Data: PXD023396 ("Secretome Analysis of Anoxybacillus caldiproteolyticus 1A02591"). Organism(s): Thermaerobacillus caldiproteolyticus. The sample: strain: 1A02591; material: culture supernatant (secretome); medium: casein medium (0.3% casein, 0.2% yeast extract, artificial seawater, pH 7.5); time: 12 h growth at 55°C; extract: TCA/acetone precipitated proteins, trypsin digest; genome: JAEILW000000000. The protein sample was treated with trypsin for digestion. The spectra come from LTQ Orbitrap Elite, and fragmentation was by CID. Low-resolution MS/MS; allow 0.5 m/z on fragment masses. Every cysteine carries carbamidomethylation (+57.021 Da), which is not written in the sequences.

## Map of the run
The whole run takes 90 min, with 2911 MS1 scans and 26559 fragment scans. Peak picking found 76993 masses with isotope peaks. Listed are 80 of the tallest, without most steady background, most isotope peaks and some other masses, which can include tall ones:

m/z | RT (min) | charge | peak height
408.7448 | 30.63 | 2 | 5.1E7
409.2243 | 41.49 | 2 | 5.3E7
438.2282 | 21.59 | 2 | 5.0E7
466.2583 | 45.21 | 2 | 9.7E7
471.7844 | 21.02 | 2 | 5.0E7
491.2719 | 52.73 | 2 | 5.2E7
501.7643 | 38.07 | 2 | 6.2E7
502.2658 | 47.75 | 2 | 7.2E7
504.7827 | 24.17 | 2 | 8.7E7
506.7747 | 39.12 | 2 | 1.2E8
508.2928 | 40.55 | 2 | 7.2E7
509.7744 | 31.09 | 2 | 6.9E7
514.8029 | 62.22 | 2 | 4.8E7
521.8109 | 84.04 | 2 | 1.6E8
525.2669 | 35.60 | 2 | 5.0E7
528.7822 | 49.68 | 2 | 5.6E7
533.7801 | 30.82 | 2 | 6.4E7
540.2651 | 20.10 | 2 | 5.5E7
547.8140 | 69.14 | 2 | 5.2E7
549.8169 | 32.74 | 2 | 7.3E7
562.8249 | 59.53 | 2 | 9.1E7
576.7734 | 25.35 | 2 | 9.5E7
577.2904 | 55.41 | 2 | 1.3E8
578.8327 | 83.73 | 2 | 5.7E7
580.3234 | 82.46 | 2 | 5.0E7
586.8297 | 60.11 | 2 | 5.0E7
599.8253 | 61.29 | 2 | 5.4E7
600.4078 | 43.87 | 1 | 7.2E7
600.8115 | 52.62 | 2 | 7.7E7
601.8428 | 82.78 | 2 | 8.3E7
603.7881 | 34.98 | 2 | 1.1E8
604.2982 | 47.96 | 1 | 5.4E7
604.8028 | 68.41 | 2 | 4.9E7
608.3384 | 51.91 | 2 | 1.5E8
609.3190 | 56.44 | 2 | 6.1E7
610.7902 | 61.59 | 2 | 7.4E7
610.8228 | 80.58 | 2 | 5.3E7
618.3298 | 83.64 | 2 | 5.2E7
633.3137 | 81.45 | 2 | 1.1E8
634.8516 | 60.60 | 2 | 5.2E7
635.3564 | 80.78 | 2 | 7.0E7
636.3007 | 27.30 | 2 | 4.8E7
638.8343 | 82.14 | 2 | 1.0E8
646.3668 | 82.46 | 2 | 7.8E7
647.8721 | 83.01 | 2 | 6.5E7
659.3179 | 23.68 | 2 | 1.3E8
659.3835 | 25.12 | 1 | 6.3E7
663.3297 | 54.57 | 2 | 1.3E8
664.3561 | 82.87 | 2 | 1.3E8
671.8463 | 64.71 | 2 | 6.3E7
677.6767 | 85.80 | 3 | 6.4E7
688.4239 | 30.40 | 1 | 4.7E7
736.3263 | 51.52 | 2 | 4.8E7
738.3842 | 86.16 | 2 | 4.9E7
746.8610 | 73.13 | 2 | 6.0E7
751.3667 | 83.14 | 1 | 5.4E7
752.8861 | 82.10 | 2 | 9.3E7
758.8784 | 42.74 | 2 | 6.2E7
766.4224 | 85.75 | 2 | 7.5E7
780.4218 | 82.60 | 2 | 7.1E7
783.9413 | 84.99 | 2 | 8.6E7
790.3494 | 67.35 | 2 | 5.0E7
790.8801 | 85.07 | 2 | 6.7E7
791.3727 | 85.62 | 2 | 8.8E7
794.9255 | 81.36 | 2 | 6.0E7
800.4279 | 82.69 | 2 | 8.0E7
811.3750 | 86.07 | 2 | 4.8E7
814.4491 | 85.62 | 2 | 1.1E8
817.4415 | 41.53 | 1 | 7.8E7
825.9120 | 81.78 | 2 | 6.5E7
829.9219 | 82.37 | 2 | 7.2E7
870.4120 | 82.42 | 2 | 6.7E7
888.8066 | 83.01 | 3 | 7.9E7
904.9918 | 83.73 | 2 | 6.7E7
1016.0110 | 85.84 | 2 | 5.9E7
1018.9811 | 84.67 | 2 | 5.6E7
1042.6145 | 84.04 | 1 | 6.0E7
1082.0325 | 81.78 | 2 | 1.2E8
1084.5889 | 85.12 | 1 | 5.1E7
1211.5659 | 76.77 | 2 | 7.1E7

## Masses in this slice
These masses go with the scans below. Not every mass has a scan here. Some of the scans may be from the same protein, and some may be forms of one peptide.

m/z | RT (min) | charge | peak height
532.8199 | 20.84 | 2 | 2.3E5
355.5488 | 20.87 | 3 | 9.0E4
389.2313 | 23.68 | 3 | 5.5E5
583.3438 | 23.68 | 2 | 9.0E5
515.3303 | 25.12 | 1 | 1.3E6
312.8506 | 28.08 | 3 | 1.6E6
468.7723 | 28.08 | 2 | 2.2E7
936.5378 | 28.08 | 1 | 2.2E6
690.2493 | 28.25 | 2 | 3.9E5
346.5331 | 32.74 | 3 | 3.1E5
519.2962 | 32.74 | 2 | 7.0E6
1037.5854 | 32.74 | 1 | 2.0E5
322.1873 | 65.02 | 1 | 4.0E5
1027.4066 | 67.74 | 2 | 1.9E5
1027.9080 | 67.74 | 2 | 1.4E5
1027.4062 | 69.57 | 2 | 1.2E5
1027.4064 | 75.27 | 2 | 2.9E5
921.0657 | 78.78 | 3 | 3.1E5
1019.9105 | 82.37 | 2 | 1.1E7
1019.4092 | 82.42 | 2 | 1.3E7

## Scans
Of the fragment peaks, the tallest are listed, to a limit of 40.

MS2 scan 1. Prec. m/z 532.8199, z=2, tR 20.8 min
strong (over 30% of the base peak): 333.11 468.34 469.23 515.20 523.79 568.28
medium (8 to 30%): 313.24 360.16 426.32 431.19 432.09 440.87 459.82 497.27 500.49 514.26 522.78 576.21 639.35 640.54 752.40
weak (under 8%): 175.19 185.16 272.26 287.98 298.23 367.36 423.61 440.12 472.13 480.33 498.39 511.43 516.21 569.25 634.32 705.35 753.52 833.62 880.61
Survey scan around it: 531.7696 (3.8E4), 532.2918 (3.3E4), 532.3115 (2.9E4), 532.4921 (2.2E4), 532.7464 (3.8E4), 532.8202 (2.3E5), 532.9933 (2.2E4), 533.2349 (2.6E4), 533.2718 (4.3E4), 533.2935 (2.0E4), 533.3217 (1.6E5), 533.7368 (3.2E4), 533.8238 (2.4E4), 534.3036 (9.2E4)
Best match: AIQLAHAGRK, probability 99%
Source protein: NADPH dehydrogenase (namA, A0A7V9Z3K7, Thermaerobacillus caldiproteolyticus)
Fragment matches:
- 185.16: b2+
- 313.24: b3+
- 360.16: y3+
- 426.32: b4+
- 431.19: y4+
- 440.87: y8++
- 459.82: b9++
- 480.33: b5-NH3+
- 497.27: b5+
- 523.79: precursor-H2O++
- 568.28: y5+
- 569.25: y5+ isotope
- 634.32: b6+
- 639.35: y6+
- 640.54: y6+ isotope
- 705.35: b7+
- 752.40: y7+
- 753.52: y7+ isotope
- 880.61: y8+

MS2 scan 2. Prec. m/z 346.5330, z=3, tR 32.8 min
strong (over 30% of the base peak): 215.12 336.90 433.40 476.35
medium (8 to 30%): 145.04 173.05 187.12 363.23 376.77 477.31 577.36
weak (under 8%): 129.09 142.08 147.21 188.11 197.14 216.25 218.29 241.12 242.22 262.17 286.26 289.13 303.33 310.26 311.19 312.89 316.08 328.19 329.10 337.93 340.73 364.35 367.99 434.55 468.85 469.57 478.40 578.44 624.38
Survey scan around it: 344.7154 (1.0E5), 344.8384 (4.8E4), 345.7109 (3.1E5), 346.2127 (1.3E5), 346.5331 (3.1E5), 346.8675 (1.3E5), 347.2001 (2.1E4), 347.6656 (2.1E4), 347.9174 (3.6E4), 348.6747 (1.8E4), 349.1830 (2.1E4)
Best match: TAIQLAHAGR, probability 95%
Source protein: NADPH dehydrogenase (namA, A0A7V9Z3K7, Thermaerobacillus caldiproteolyticus)
Fragment matches:
- 145.04: a2+
- 173.05: b2+
- 215.12: y2-NH3+
- 376.77: y7++
- 433.40: y8++
- 468.85: y9++

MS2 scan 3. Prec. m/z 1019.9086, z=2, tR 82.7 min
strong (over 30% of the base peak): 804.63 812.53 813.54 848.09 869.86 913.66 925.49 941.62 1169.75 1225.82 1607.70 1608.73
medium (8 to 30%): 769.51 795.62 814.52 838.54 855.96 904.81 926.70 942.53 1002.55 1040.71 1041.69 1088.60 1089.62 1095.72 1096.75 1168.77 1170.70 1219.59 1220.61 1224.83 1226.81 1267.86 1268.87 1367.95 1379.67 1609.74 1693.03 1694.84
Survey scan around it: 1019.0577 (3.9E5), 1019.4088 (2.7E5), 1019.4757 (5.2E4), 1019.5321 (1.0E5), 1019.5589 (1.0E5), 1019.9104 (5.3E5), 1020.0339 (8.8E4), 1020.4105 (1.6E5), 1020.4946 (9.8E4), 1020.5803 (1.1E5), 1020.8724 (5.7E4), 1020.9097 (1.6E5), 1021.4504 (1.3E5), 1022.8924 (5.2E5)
Best match: IVMSPMCMYSCETEDGK with an M+1 precursor, probability 99%
Source protein: NADPH dehydrogenase (namA, A0A7V9Z3K7, Thermaerobacillus caldiproteolyticus)
Fragment matches:
- 795.62: y13-H2O++
- 804.63: y13++
- 838.54: y7+
- 848.09: y14++
- 913.66: y15++
- 925.49: y8+
- 1088.60: y9+
- 1089.62: y9+ isotope
- 1095.72: b9-H2O+
- 1219.59: y10+
- 1220.61: y10+ isotope
- 1379.67: y11+
- 1607.70: y13+
- 1608.73: y13+ isotope
- 1694.84: y14+

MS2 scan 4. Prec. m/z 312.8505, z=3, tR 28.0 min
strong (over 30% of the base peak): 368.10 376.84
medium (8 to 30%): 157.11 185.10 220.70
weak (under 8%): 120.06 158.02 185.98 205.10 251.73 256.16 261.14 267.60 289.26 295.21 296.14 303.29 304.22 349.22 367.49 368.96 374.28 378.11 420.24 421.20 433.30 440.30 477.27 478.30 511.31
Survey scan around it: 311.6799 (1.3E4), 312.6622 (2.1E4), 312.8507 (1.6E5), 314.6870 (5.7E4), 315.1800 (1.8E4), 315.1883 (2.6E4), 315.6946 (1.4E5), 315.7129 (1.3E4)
Compared with scan 1, this peptide measures about 128.10 Da lighter. Recurring here: scan 1's b2+. Shifted by that mass, divided by the ion's charge: that scan's y4+ to 303.29 (y3+ here), y8++ to 376.84 (y7++ here).
Best match: AIQLAHAGR, probability 99%
Source protein: NADPH dehydrogenase (namA, A0A7V9Z3K7, Thermaerobacillus caldiproteolyticus)
Fragment matches:
- 157.11: a2+ or y1-H2O+
- 185.10: b2+
- 220.70: y4++
- 256.16: y5++
- 295.21: b3-H2O+
- 303.29: y3+
- 376.84: y7++
- 433.30: y8++

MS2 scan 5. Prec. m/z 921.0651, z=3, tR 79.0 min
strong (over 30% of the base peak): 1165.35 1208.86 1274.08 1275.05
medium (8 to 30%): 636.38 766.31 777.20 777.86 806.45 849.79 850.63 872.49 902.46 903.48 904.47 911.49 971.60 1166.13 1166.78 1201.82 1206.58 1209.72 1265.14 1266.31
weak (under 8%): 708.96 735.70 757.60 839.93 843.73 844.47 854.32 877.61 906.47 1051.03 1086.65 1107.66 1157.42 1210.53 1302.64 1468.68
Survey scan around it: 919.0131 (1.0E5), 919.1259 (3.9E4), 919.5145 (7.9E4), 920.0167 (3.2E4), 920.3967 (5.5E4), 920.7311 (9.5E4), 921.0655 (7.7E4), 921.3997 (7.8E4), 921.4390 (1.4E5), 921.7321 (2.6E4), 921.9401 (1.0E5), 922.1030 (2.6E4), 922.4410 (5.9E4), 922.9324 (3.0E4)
Best match: IVMSPMCMYSCETEDGKVGNWHK with an M+2 precursor, probability 60%
Source protein: NADPH dehydrogenase (namA, A0A7V9Z3K7, Thermaerobacillus caldiproteolyticus), if the peptide is right
Fragment matches:
- 777.20: y19+++
- 806.45: y20+++
- 849.79: y21+++
- 1107.66: y18-H2O++
- 1165.35: y19++
- 1208.86: y20++
- 1265.14: y21-H2O++
- 1274.08: y21++

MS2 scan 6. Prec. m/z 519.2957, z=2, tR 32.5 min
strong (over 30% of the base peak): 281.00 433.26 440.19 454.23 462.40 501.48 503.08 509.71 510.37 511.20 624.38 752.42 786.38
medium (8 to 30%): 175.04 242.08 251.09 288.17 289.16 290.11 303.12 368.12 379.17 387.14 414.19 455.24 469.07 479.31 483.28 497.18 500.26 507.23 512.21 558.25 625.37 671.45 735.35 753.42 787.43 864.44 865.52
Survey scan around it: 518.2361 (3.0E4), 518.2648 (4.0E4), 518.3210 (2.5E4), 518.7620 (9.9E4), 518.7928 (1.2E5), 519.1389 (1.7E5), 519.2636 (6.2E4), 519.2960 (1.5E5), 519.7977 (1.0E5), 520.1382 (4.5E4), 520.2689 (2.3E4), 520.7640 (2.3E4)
Best match: TAIQLAHAGR, probability 99%
Source protein: NADPH dehydrogenase (namA, A0A7V9Z3K7, Thermaerobacillus caldiproteolyticus)
Fragment matches:
- 175.04: y1+
- 303.12: y3+
- 414.19: b4+
- 433.26: y8++
- 440.19: y4+
- 469.07: y9++
- 510.37: precursor-H2O++
- 511.20: y5+
- 512.21: y5+ isotope
- 624.38: y6+
- 625.37: y6+ isotope
- 735.35: b7+
- 752.42: y7+
- 753.42: y7+ isotope

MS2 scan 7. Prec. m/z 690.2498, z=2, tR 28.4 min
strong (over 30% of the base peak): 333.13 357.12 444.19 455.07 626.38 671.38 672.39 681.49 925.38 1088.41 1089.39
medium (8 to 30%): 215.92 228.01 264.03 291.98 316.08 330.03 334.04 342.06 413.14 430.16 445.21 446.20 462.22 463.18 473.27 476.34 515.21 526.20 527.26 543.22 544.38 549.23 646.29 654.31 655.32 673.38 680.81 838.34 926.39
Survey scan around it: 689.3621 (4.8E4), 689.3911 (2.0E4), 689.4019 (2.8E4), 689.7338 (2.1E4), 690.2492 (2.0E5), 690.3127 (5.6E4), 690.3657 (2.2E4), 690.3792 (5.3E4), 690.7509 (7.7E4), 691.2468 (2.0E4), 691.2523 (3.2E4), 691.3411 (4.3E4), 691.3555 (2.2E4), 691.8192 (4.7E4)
Best match: CMYSCETEDGK, probability 70%
Source protein: NADPH dehydrogenase (namA, A0A7V9Z3K7, Thermaerobacillus caldiproteolyticus), if the peptide is right
Fragment matches:
- 264.03: a2+
- 291.98: b2+
- 430.16: y4-H2O+
- 455.07: b3+
- 549.23: y5+
- 681.49: precursor-H2O++
- 838.34: y7+
- 925.38: y8+
- 926.39: y8+ isotope
- 1088.41: y9+
- 1089.39: y9+ isotope

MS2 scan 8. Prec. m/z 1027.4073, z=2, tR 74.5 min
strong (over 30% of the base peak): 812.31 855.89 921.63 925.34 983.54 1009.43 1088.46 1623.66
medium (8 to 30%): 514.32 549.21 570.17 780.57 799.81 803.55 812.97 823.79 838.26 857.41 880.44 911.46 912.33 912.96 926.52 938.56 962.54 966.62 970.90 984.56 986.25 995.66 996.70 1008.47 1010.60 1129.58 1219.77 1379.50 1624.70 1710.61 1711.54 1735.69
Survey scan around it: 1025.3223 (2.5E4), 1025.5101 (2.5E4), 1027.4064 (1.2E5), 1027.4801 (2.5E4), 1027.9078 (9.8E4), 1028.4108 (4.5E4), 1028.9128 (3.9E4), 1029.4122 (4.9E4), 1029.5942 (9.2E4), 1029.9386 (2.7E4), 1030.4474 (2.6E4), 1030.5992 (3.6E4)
Best match: IVMSPM(+15.99)CMYSCETEDGK, probability 95%
Source protein: NADPH dehydrogenase (namA, A0A7V9Z3K7, Thermaerobacillus caldiproteolyticus)
Fragment matches:
- 549.21: y5+
- 803.55: y13-H2O++
- 812.31: y13++
- 838.26: y7+
- 855.89: y14++
- 912.33: y15-H2O++
- 921.63: y15++
- 925.34: y8+
- 926.52: y8+ isotope
- 970.90: y16++
- 1088.46: y9+
- 1129.58: b9+
- 1379.50: y11+
- 1623.66: y13+
- 1624.70: y13+ isotope
- 1710.61: y14+
- 1711.54: y14+ isotope
- 1735.69: b14+

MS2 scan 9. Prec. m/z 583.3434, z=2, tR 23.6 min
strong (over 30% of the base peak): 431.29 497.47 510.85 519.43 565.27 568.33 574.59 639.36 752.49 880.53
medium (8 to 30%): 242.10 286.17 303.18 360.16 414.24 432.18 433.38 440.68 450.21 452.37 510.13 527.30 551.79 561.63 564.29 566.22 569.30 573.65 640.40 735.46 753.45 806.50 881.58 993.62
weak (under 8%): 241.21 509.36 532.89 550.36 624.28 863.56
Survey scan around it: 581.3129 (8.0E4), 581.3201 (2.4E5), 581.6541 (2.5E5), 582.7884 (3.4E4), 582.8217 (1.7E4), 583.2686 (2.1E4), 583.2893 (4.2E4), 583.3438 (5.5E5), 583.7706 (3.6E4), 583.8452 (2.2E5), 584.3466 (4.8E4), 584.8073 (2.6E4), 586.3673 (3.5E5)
Compared with scan 1, the neutral mass is about 101.05 Da heavier. Recurring here: that scan's y3+, y4+, y5+, y6+, y7+, y8+ and y8++. Shifted by that mass: that scan's b2+ to 286.17 (b3+ here), b3+ to 414.24 (b4+ here), b4+ to 527.30 (b5+ here), b6+ to 735.46 (b7+ here), b7+ to 806.50 (b8+ here).
Best match: TAIQLAHAGRK, probability 99%
Source protein: NADPH dehydrogenase (namA, A0A7V9Z3K7, Thermaerobacillus caldiproteolyticus)
Fragment matches:
- 286.17: b3+
- 303.18: y2+
- 360.16: y3+
- 414.24: b4+
- 431.29: y4+
- 440.68: y8++
- 497.47: y9++
- 509.36: b5-H2O+
- 527.30: b5+
- 532.89: y10++
- 550.36: y5-H2O+
- 568.33: y5+
- 569.30: y5+ isotope
- 574.59: precursor-H2O++
- 639.36: y6+
- 640.40: y6+ isotope
- 735.46: b7+
- 752.49: y7+
- 753.45: y7+ isotope
- 806.50: b8+
- 880.53: y8+
- 881.58: y8+ isotope
- 993.62: y9+

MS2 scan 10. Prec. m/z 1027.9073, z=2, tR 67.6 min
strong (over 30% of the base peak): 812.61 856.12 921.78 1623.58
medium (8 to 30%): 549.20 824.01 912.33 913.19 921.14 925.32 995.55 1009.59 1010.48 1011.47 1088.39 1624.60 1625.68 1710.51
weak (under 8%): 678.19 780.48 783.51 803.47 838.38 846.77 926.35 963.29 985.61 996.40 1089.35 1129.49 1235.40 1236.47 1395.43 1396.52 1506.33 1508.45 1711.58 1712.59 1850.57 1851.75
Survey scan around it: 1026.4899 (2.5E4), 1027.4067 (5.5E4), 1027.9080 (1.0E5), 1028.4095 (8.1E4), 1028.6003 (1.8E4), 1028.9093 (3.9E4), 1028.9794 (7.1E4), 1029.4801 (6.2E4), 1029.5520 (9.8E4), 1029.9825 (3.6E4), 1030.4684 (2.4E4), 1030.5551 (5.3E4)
Best match: IVMSPMCM(+15.99)YSCETEDGK with an M+1 precursor, probability 98%
Source protein: NADPH dehydrogenase (namA, A0A7V9Z3K7, Thermaerobacillus caldiproteolyticus)
Fragment matches:
- 549.20: y5+
- 678.19: y6+
- 803.47: y13-H2O++
- 812.61: y13++
- 838.38: y7+
- 846.77: y14-H2O++
- 856.12: y14++
- 912.33: y15-H2O++
- 921.78: y15++
- 925.32: y8+
- 926.35: y8+ isotope
- 1088.39: y9+
- 1089.35: y9+ isotope
- 1129.49: b9+
- 1235.40: y10+
- 1236.47: y10+ isotope
- 1395.43: y11+
- 1396.52: y11+ isotope
- 1508.45: y12-H2O+
- 1623.58: y13+
- 1624.60: y13+ isotope
- 1710.51: y14+
- 1711.58: y14+ isotope
- 1850.57: b15+
- 1851.75: b15+ isotope

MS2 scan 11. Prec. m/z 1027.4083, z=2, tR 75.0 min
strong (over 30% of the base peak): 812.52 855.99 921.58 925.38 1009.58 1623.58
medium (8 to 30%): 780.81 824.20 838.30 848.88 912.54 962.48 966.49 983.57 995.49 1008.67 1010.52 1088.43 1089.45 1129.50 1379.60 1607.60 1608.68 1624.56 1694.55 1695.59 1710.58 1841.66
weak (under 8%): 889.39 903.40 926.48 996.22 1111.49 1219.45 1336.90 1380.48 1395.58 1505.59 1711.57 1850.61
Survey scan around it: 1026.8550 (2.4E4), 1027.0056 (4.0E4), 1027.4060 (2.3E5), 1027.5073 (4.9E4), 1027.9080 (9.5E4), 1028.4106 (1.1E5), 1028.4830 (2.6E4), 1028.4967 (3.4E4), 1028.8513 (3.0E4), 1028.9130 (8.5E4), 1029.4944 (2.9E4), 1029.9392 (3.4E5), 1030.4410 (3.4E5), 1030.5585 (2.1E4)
Same precursor as scan 8. Recurring here: scan 8's y8+, y9+, y11+, y13+, y13++, y14+, y14++ and y15++.
Best match: IVMSPM(+15.99)CMYSCETEDGK, probability 90%; or IVMSPMCM(+15.99)YSCETEDGK, probability 10%
Source protein: NADPH dehydrogenase (namA, A0A7V9Z3K7, Thermaerobacillus caldiproteolyticus)
Fragment matches, assuming the first:
- 812.52: y13++
- 838.30: y7+
- 855.99: y14++
- 912.54: y15-H2O++
- 921.58: y15++
- 925.38: y8+
- 926.48: y8+ isotope
- 966.49: b8+
- 1088.43: y9+
- 1089.45: y9+ isotope
- 1111.49: b9-H2O+
- 1129.50: b9+
- 1219.45: y10+
- 1379.60: y11+
- 1380.48: y11+ isotope
- 1505.59: b12+
- 1623.58: y13+
- 1624.56: y13+ isotope
- 1710.58: y14+
- 1711.57: y14+ isotope
- 1841.66: y15+
- 1850.61: b15+

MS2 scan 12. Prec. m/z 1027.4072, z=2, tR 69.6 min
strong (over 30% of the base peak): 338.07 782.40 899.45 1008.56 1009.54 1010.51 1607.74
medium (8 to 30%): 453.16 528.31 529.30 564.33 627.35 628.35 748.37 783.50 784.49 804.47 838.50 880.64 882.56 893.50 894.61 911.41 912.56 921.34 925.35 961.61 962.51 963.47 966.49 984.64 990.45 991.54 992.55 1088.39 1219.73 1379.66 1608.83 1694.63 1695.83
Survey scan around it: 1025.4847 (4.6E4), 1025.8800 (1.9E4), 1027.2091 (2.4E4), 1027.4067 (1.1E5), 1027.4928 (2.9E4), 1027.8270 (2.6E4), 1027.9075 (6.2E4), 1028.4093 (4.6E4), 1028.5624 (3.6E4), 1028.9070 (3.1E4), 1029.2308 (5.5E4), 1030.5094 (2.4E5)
Same precursor as scan 8, but 5 min earlier. A modification may sit on another residue here, which would move the fragments between the two sites. The peaks in common include that scan's y7+, y8+, y9+, y11+ and y15++.
Best match: IVM(+15.99)SPMCMYSCETEDGK, probability 98%
Source protein: NADPH dehydrogenase (namA, A0A7V9Z3K7, Thermaerobacillus caldiproteolyticus)
Fragment matches:
- 804.47: y13++
- 838.50: y7+
- 912.56: y15-H2O++
- 921.34: y15++
- 925.35: y8+
- 966.49: b8+
- 1088.39: y9+
- 1379.66: y11+
- 1607.74: y13+
- 1608.83: y13+ isotope
- 1694.63: y14+

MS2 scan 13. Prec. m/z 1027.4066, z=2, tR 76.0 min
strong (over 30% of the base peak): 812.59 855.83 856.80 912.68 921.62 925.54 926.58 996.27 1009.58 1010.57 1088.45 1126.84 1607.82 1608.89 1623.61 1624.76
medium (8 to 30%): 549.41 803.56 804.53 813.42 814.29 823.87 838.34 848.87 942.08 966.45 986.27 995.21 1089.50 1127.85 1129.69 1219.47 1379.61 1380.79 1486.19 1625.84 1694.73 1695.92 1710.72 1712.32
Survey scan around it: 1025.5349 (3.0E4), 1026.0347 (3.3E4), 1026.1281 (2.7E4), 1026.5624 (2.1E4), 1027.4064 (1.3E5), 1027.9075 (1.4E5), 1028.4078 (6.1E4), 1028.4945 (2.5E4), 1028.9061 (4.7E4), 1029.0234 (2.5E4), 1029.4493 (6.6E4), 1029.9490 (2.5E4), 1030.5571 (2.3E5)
Same precursor as scan 12, but 6 min later. A modification may sit on another residue here, which would move the fragments between the two sites. Recurring here: that scan's b8+, y7+, y8+, y9+, y11+ and y15++.
Best match: IVMSPM(+15.99)CMYSCETEDGK, probability 95%
Source protein: NADPH dehydrogenase (namA, A0A7V9Z3K7, Thermaerobacillus caldiproteolyticus)
Fragment matches:
- 549.41: y5+
- 803.56: y13-H2O++
- 812.59: y13++
- 838.34: y7+
- 855.83: y14++
- 921.62: y15++
- 925.54: y8+
- 926.58: y8+ isotope
- 966.45: b8+
- 1088.45: y9+
- 1089.50: y9+ isotope
- 1219.47: y10+
- 1379.61: y11+
- 1623.61: y13+
- 1624.76: y13+ isotope
- 1710.72: y14+

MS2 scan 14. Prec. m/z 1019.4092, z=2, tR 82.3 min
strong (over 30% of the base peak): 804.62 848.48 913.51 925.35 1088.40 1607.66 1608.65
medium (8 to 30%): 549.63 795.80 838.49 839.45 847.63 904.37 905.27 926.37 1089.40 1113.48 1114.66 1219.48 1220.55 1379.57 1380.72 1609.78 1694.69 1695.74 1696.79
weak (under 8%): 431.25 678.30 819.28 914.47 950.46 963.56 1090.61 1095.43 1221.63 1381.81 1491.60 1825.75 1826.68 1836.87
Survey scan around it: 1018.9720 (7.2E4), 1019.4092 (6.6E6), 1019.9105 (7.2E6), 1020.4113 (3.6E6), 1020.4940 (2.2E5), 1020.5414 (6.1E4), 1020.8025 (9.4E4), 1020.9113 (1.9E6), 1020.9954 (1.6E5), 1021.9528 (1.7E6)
Compared with scan 13, the neutral mass is about 15.99 Da lighter. Shared peaks include scan 13's y7+, y8+, y9+, y10+ and y11+. Shifted by that mass, divided by the ion's charge: scan 13's b8+ to 950.46, y13+ to 1607.66, y13++ to 804.62, y14+ to 1694.69, y15++ to 913.51.
Best match: IVMSPMCMYSCETEDGK, probability 99%
Source protein: NADPH dehydrogenase (namA, A0A7V9Z3K7, Thermaerobacillus caldiproteolyticus)
Fragment matches:
- 678.30: y6+
- 804.62: y13++
- 819.28: b7+
- 838.49: y7+
- 839.45: y7+ isotope
- 904.37: y15-H2O++
- 913.51: y15++
- 925.35: y8+
- 926.37: y8+ isotope
- 950.46: b8+
- 1088.40: y9+
- 1089.40: y9+ isotope
- 1095.43: b9-H2O+
- 1113.48: b9+
- 1219.48: y10+
- 1220.55: y10+ isotope
- 1379.57: y11+
- 1380.72: y11+ isotope
- 1607.66: y13+
- 1608.65: y13+ isotope
- 1694.69: y14+
- 1695.74: y14+ isotope
- 1825.75: y15+
- 1826.68: y15+ isotope

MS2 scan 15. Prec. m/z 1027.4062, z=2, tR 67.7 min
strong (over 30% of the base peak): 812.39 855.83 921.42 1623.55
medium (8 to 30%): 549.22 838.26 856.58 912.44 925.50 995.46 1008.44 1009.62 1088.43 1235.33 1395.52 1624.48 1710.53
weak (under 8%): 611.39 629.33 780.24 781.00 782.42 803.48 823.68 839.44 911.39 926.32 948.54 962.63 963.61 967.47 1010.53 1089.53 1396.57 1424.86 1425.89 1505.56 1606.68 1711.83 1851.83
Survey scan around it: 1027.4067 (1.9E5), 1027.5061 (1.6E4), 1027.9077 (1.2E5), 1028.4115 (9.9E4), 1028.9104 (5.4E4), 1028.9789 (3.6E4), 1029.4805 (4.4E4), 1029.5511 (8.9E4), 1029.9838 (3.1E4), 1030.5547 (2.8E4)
Same precursor as scan 13, but 8 min earlier. A modification may sit on another residue here, which would move the fragments between the two sites. The peaks in common include that scan's y7+, y8+, y9+, y13+, y13++, y14+, y14++ and y15++.
Best match: IVMSPMCM(+15.99)YSCETEDGK, probability 98%
Source protein: NADPH dehydrogenase (namA, A0A7V9Z3K7, Thermaerobacillus caldiproteolyticus)
Fragment matches:
- 549.22: y5+
- 812.39: y13++
- 838.26: y7+
- 839.44: y7+ isotope
- 855.83: y14++
- 912.44: y15-H2O++
- 921.42: y15++
- 925.50: y8+
- 926.32: y8+ isotope
- 1088.43: y9+
- 1089.53: y9+ isotope
- 1235.33: y10+
- 1395.52: y11+
- 1396.57: y11+ isotope
- 1505.56: b12+
- 1606.68: b13+
- 1623.55: y13+
- 1624.48: y13+ isotope
- 1710.53: y14+

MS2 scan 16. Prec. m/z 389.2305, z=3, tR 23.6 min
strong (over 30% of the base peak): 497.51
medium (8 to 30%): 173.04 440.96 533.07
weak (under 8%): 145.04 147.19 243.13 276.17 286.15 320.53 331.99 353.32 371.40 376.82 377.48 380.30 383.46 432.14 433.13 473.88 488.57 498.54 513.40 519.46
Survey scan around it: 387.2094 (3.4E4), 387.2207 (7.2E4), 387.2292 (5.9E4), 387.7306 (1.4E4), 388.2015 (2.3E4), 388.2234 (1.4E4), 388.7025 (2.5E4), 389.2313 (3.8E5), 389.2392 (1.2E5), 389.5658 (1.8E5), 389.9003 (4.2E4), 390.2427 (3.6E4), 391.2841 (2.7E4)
The same neutral mass as scan 9, in a different charge state and at about the same time. Recurring here: scan 9's y8++, y9++ and y10++.
Best match: TAIQLAHAGRK, probability 99%
Source protein: NADPH dehydrogenase (namA, A0A7V9Z3K7, Thermaerobacillus caldiproteolyticus)
Fragment matches:
- 145.04: a2+
- 147.19: y1+
- 173.04: b2+
- 331.99: y9+++
- 376.82: y7++
- 440.96: y8++
- 497.51: y9++
- 533.07: y10++

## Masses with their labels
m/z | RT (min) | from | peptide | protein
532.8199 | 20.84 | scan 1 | AIQLAHAGRK | namA
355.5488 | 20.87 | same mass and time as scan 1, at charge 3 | AIQLAHAGRK | namA
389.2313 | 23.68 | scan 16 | TAIQLAHAGRK | namA
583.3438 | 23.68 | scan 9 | TAIQLAHAGRK | namA
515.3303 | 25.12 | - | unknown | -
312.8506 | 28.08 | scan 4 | AIQLAHAGR | namA
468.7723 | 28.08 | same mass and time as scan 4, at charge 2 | AIQLAHAGR | namA
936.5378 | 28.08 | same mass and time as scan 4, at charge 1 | AIQLAHAGR | namA
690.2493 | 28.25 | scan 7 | CMYSCETEDGK (uncertain) | namA, if the peptide is right
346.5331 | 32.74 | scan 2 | TAIQLAHAGR | namA
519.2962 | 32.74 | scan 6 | TAIQLAHAGR | namA
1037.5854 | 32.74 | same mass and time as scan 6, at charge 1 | TAIQLAHAGR | namA
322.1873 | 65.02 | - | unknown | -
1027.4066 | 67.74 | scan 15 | IVMSPMCM(+15.99)YSCETEDGK | namA
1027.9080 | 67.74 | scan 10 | IVMSPMCM(+15.99)YSCETEDGK with an M+1 precursor | namA
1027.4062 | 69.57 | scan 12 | IVM(+15.99)SPMCMYSCETEDGK | namA
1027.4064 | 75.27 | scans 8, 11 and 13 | IVMSPM(+15.99)CMYSCETEDGK | namA
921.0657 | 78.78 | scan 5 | IVMSPMCMYSCETEDGKVGNWHK with an M+2 precursor (uncertain) | namA, if the peptide is right
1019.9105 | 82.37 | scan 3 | IVMSPMCMYSCETEDGK with an M+1 precursor | namA
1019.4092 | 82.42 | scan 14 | IVMSPMCMYSCETEDGK | namA

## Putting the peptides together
- Scans 1, 2, 3, 4, 6, 8, 9, 10, 11, 12, 13, 14, 15 and 16: 5 peptides of NADPH dehydrogenase (namA, A0A7V9Z3K7, Thermaerobacillus caldiproteolyticus). These scans cover residues 20-36 and 99-109 of its 338 residues. Scans 5 and 7 may belong here too.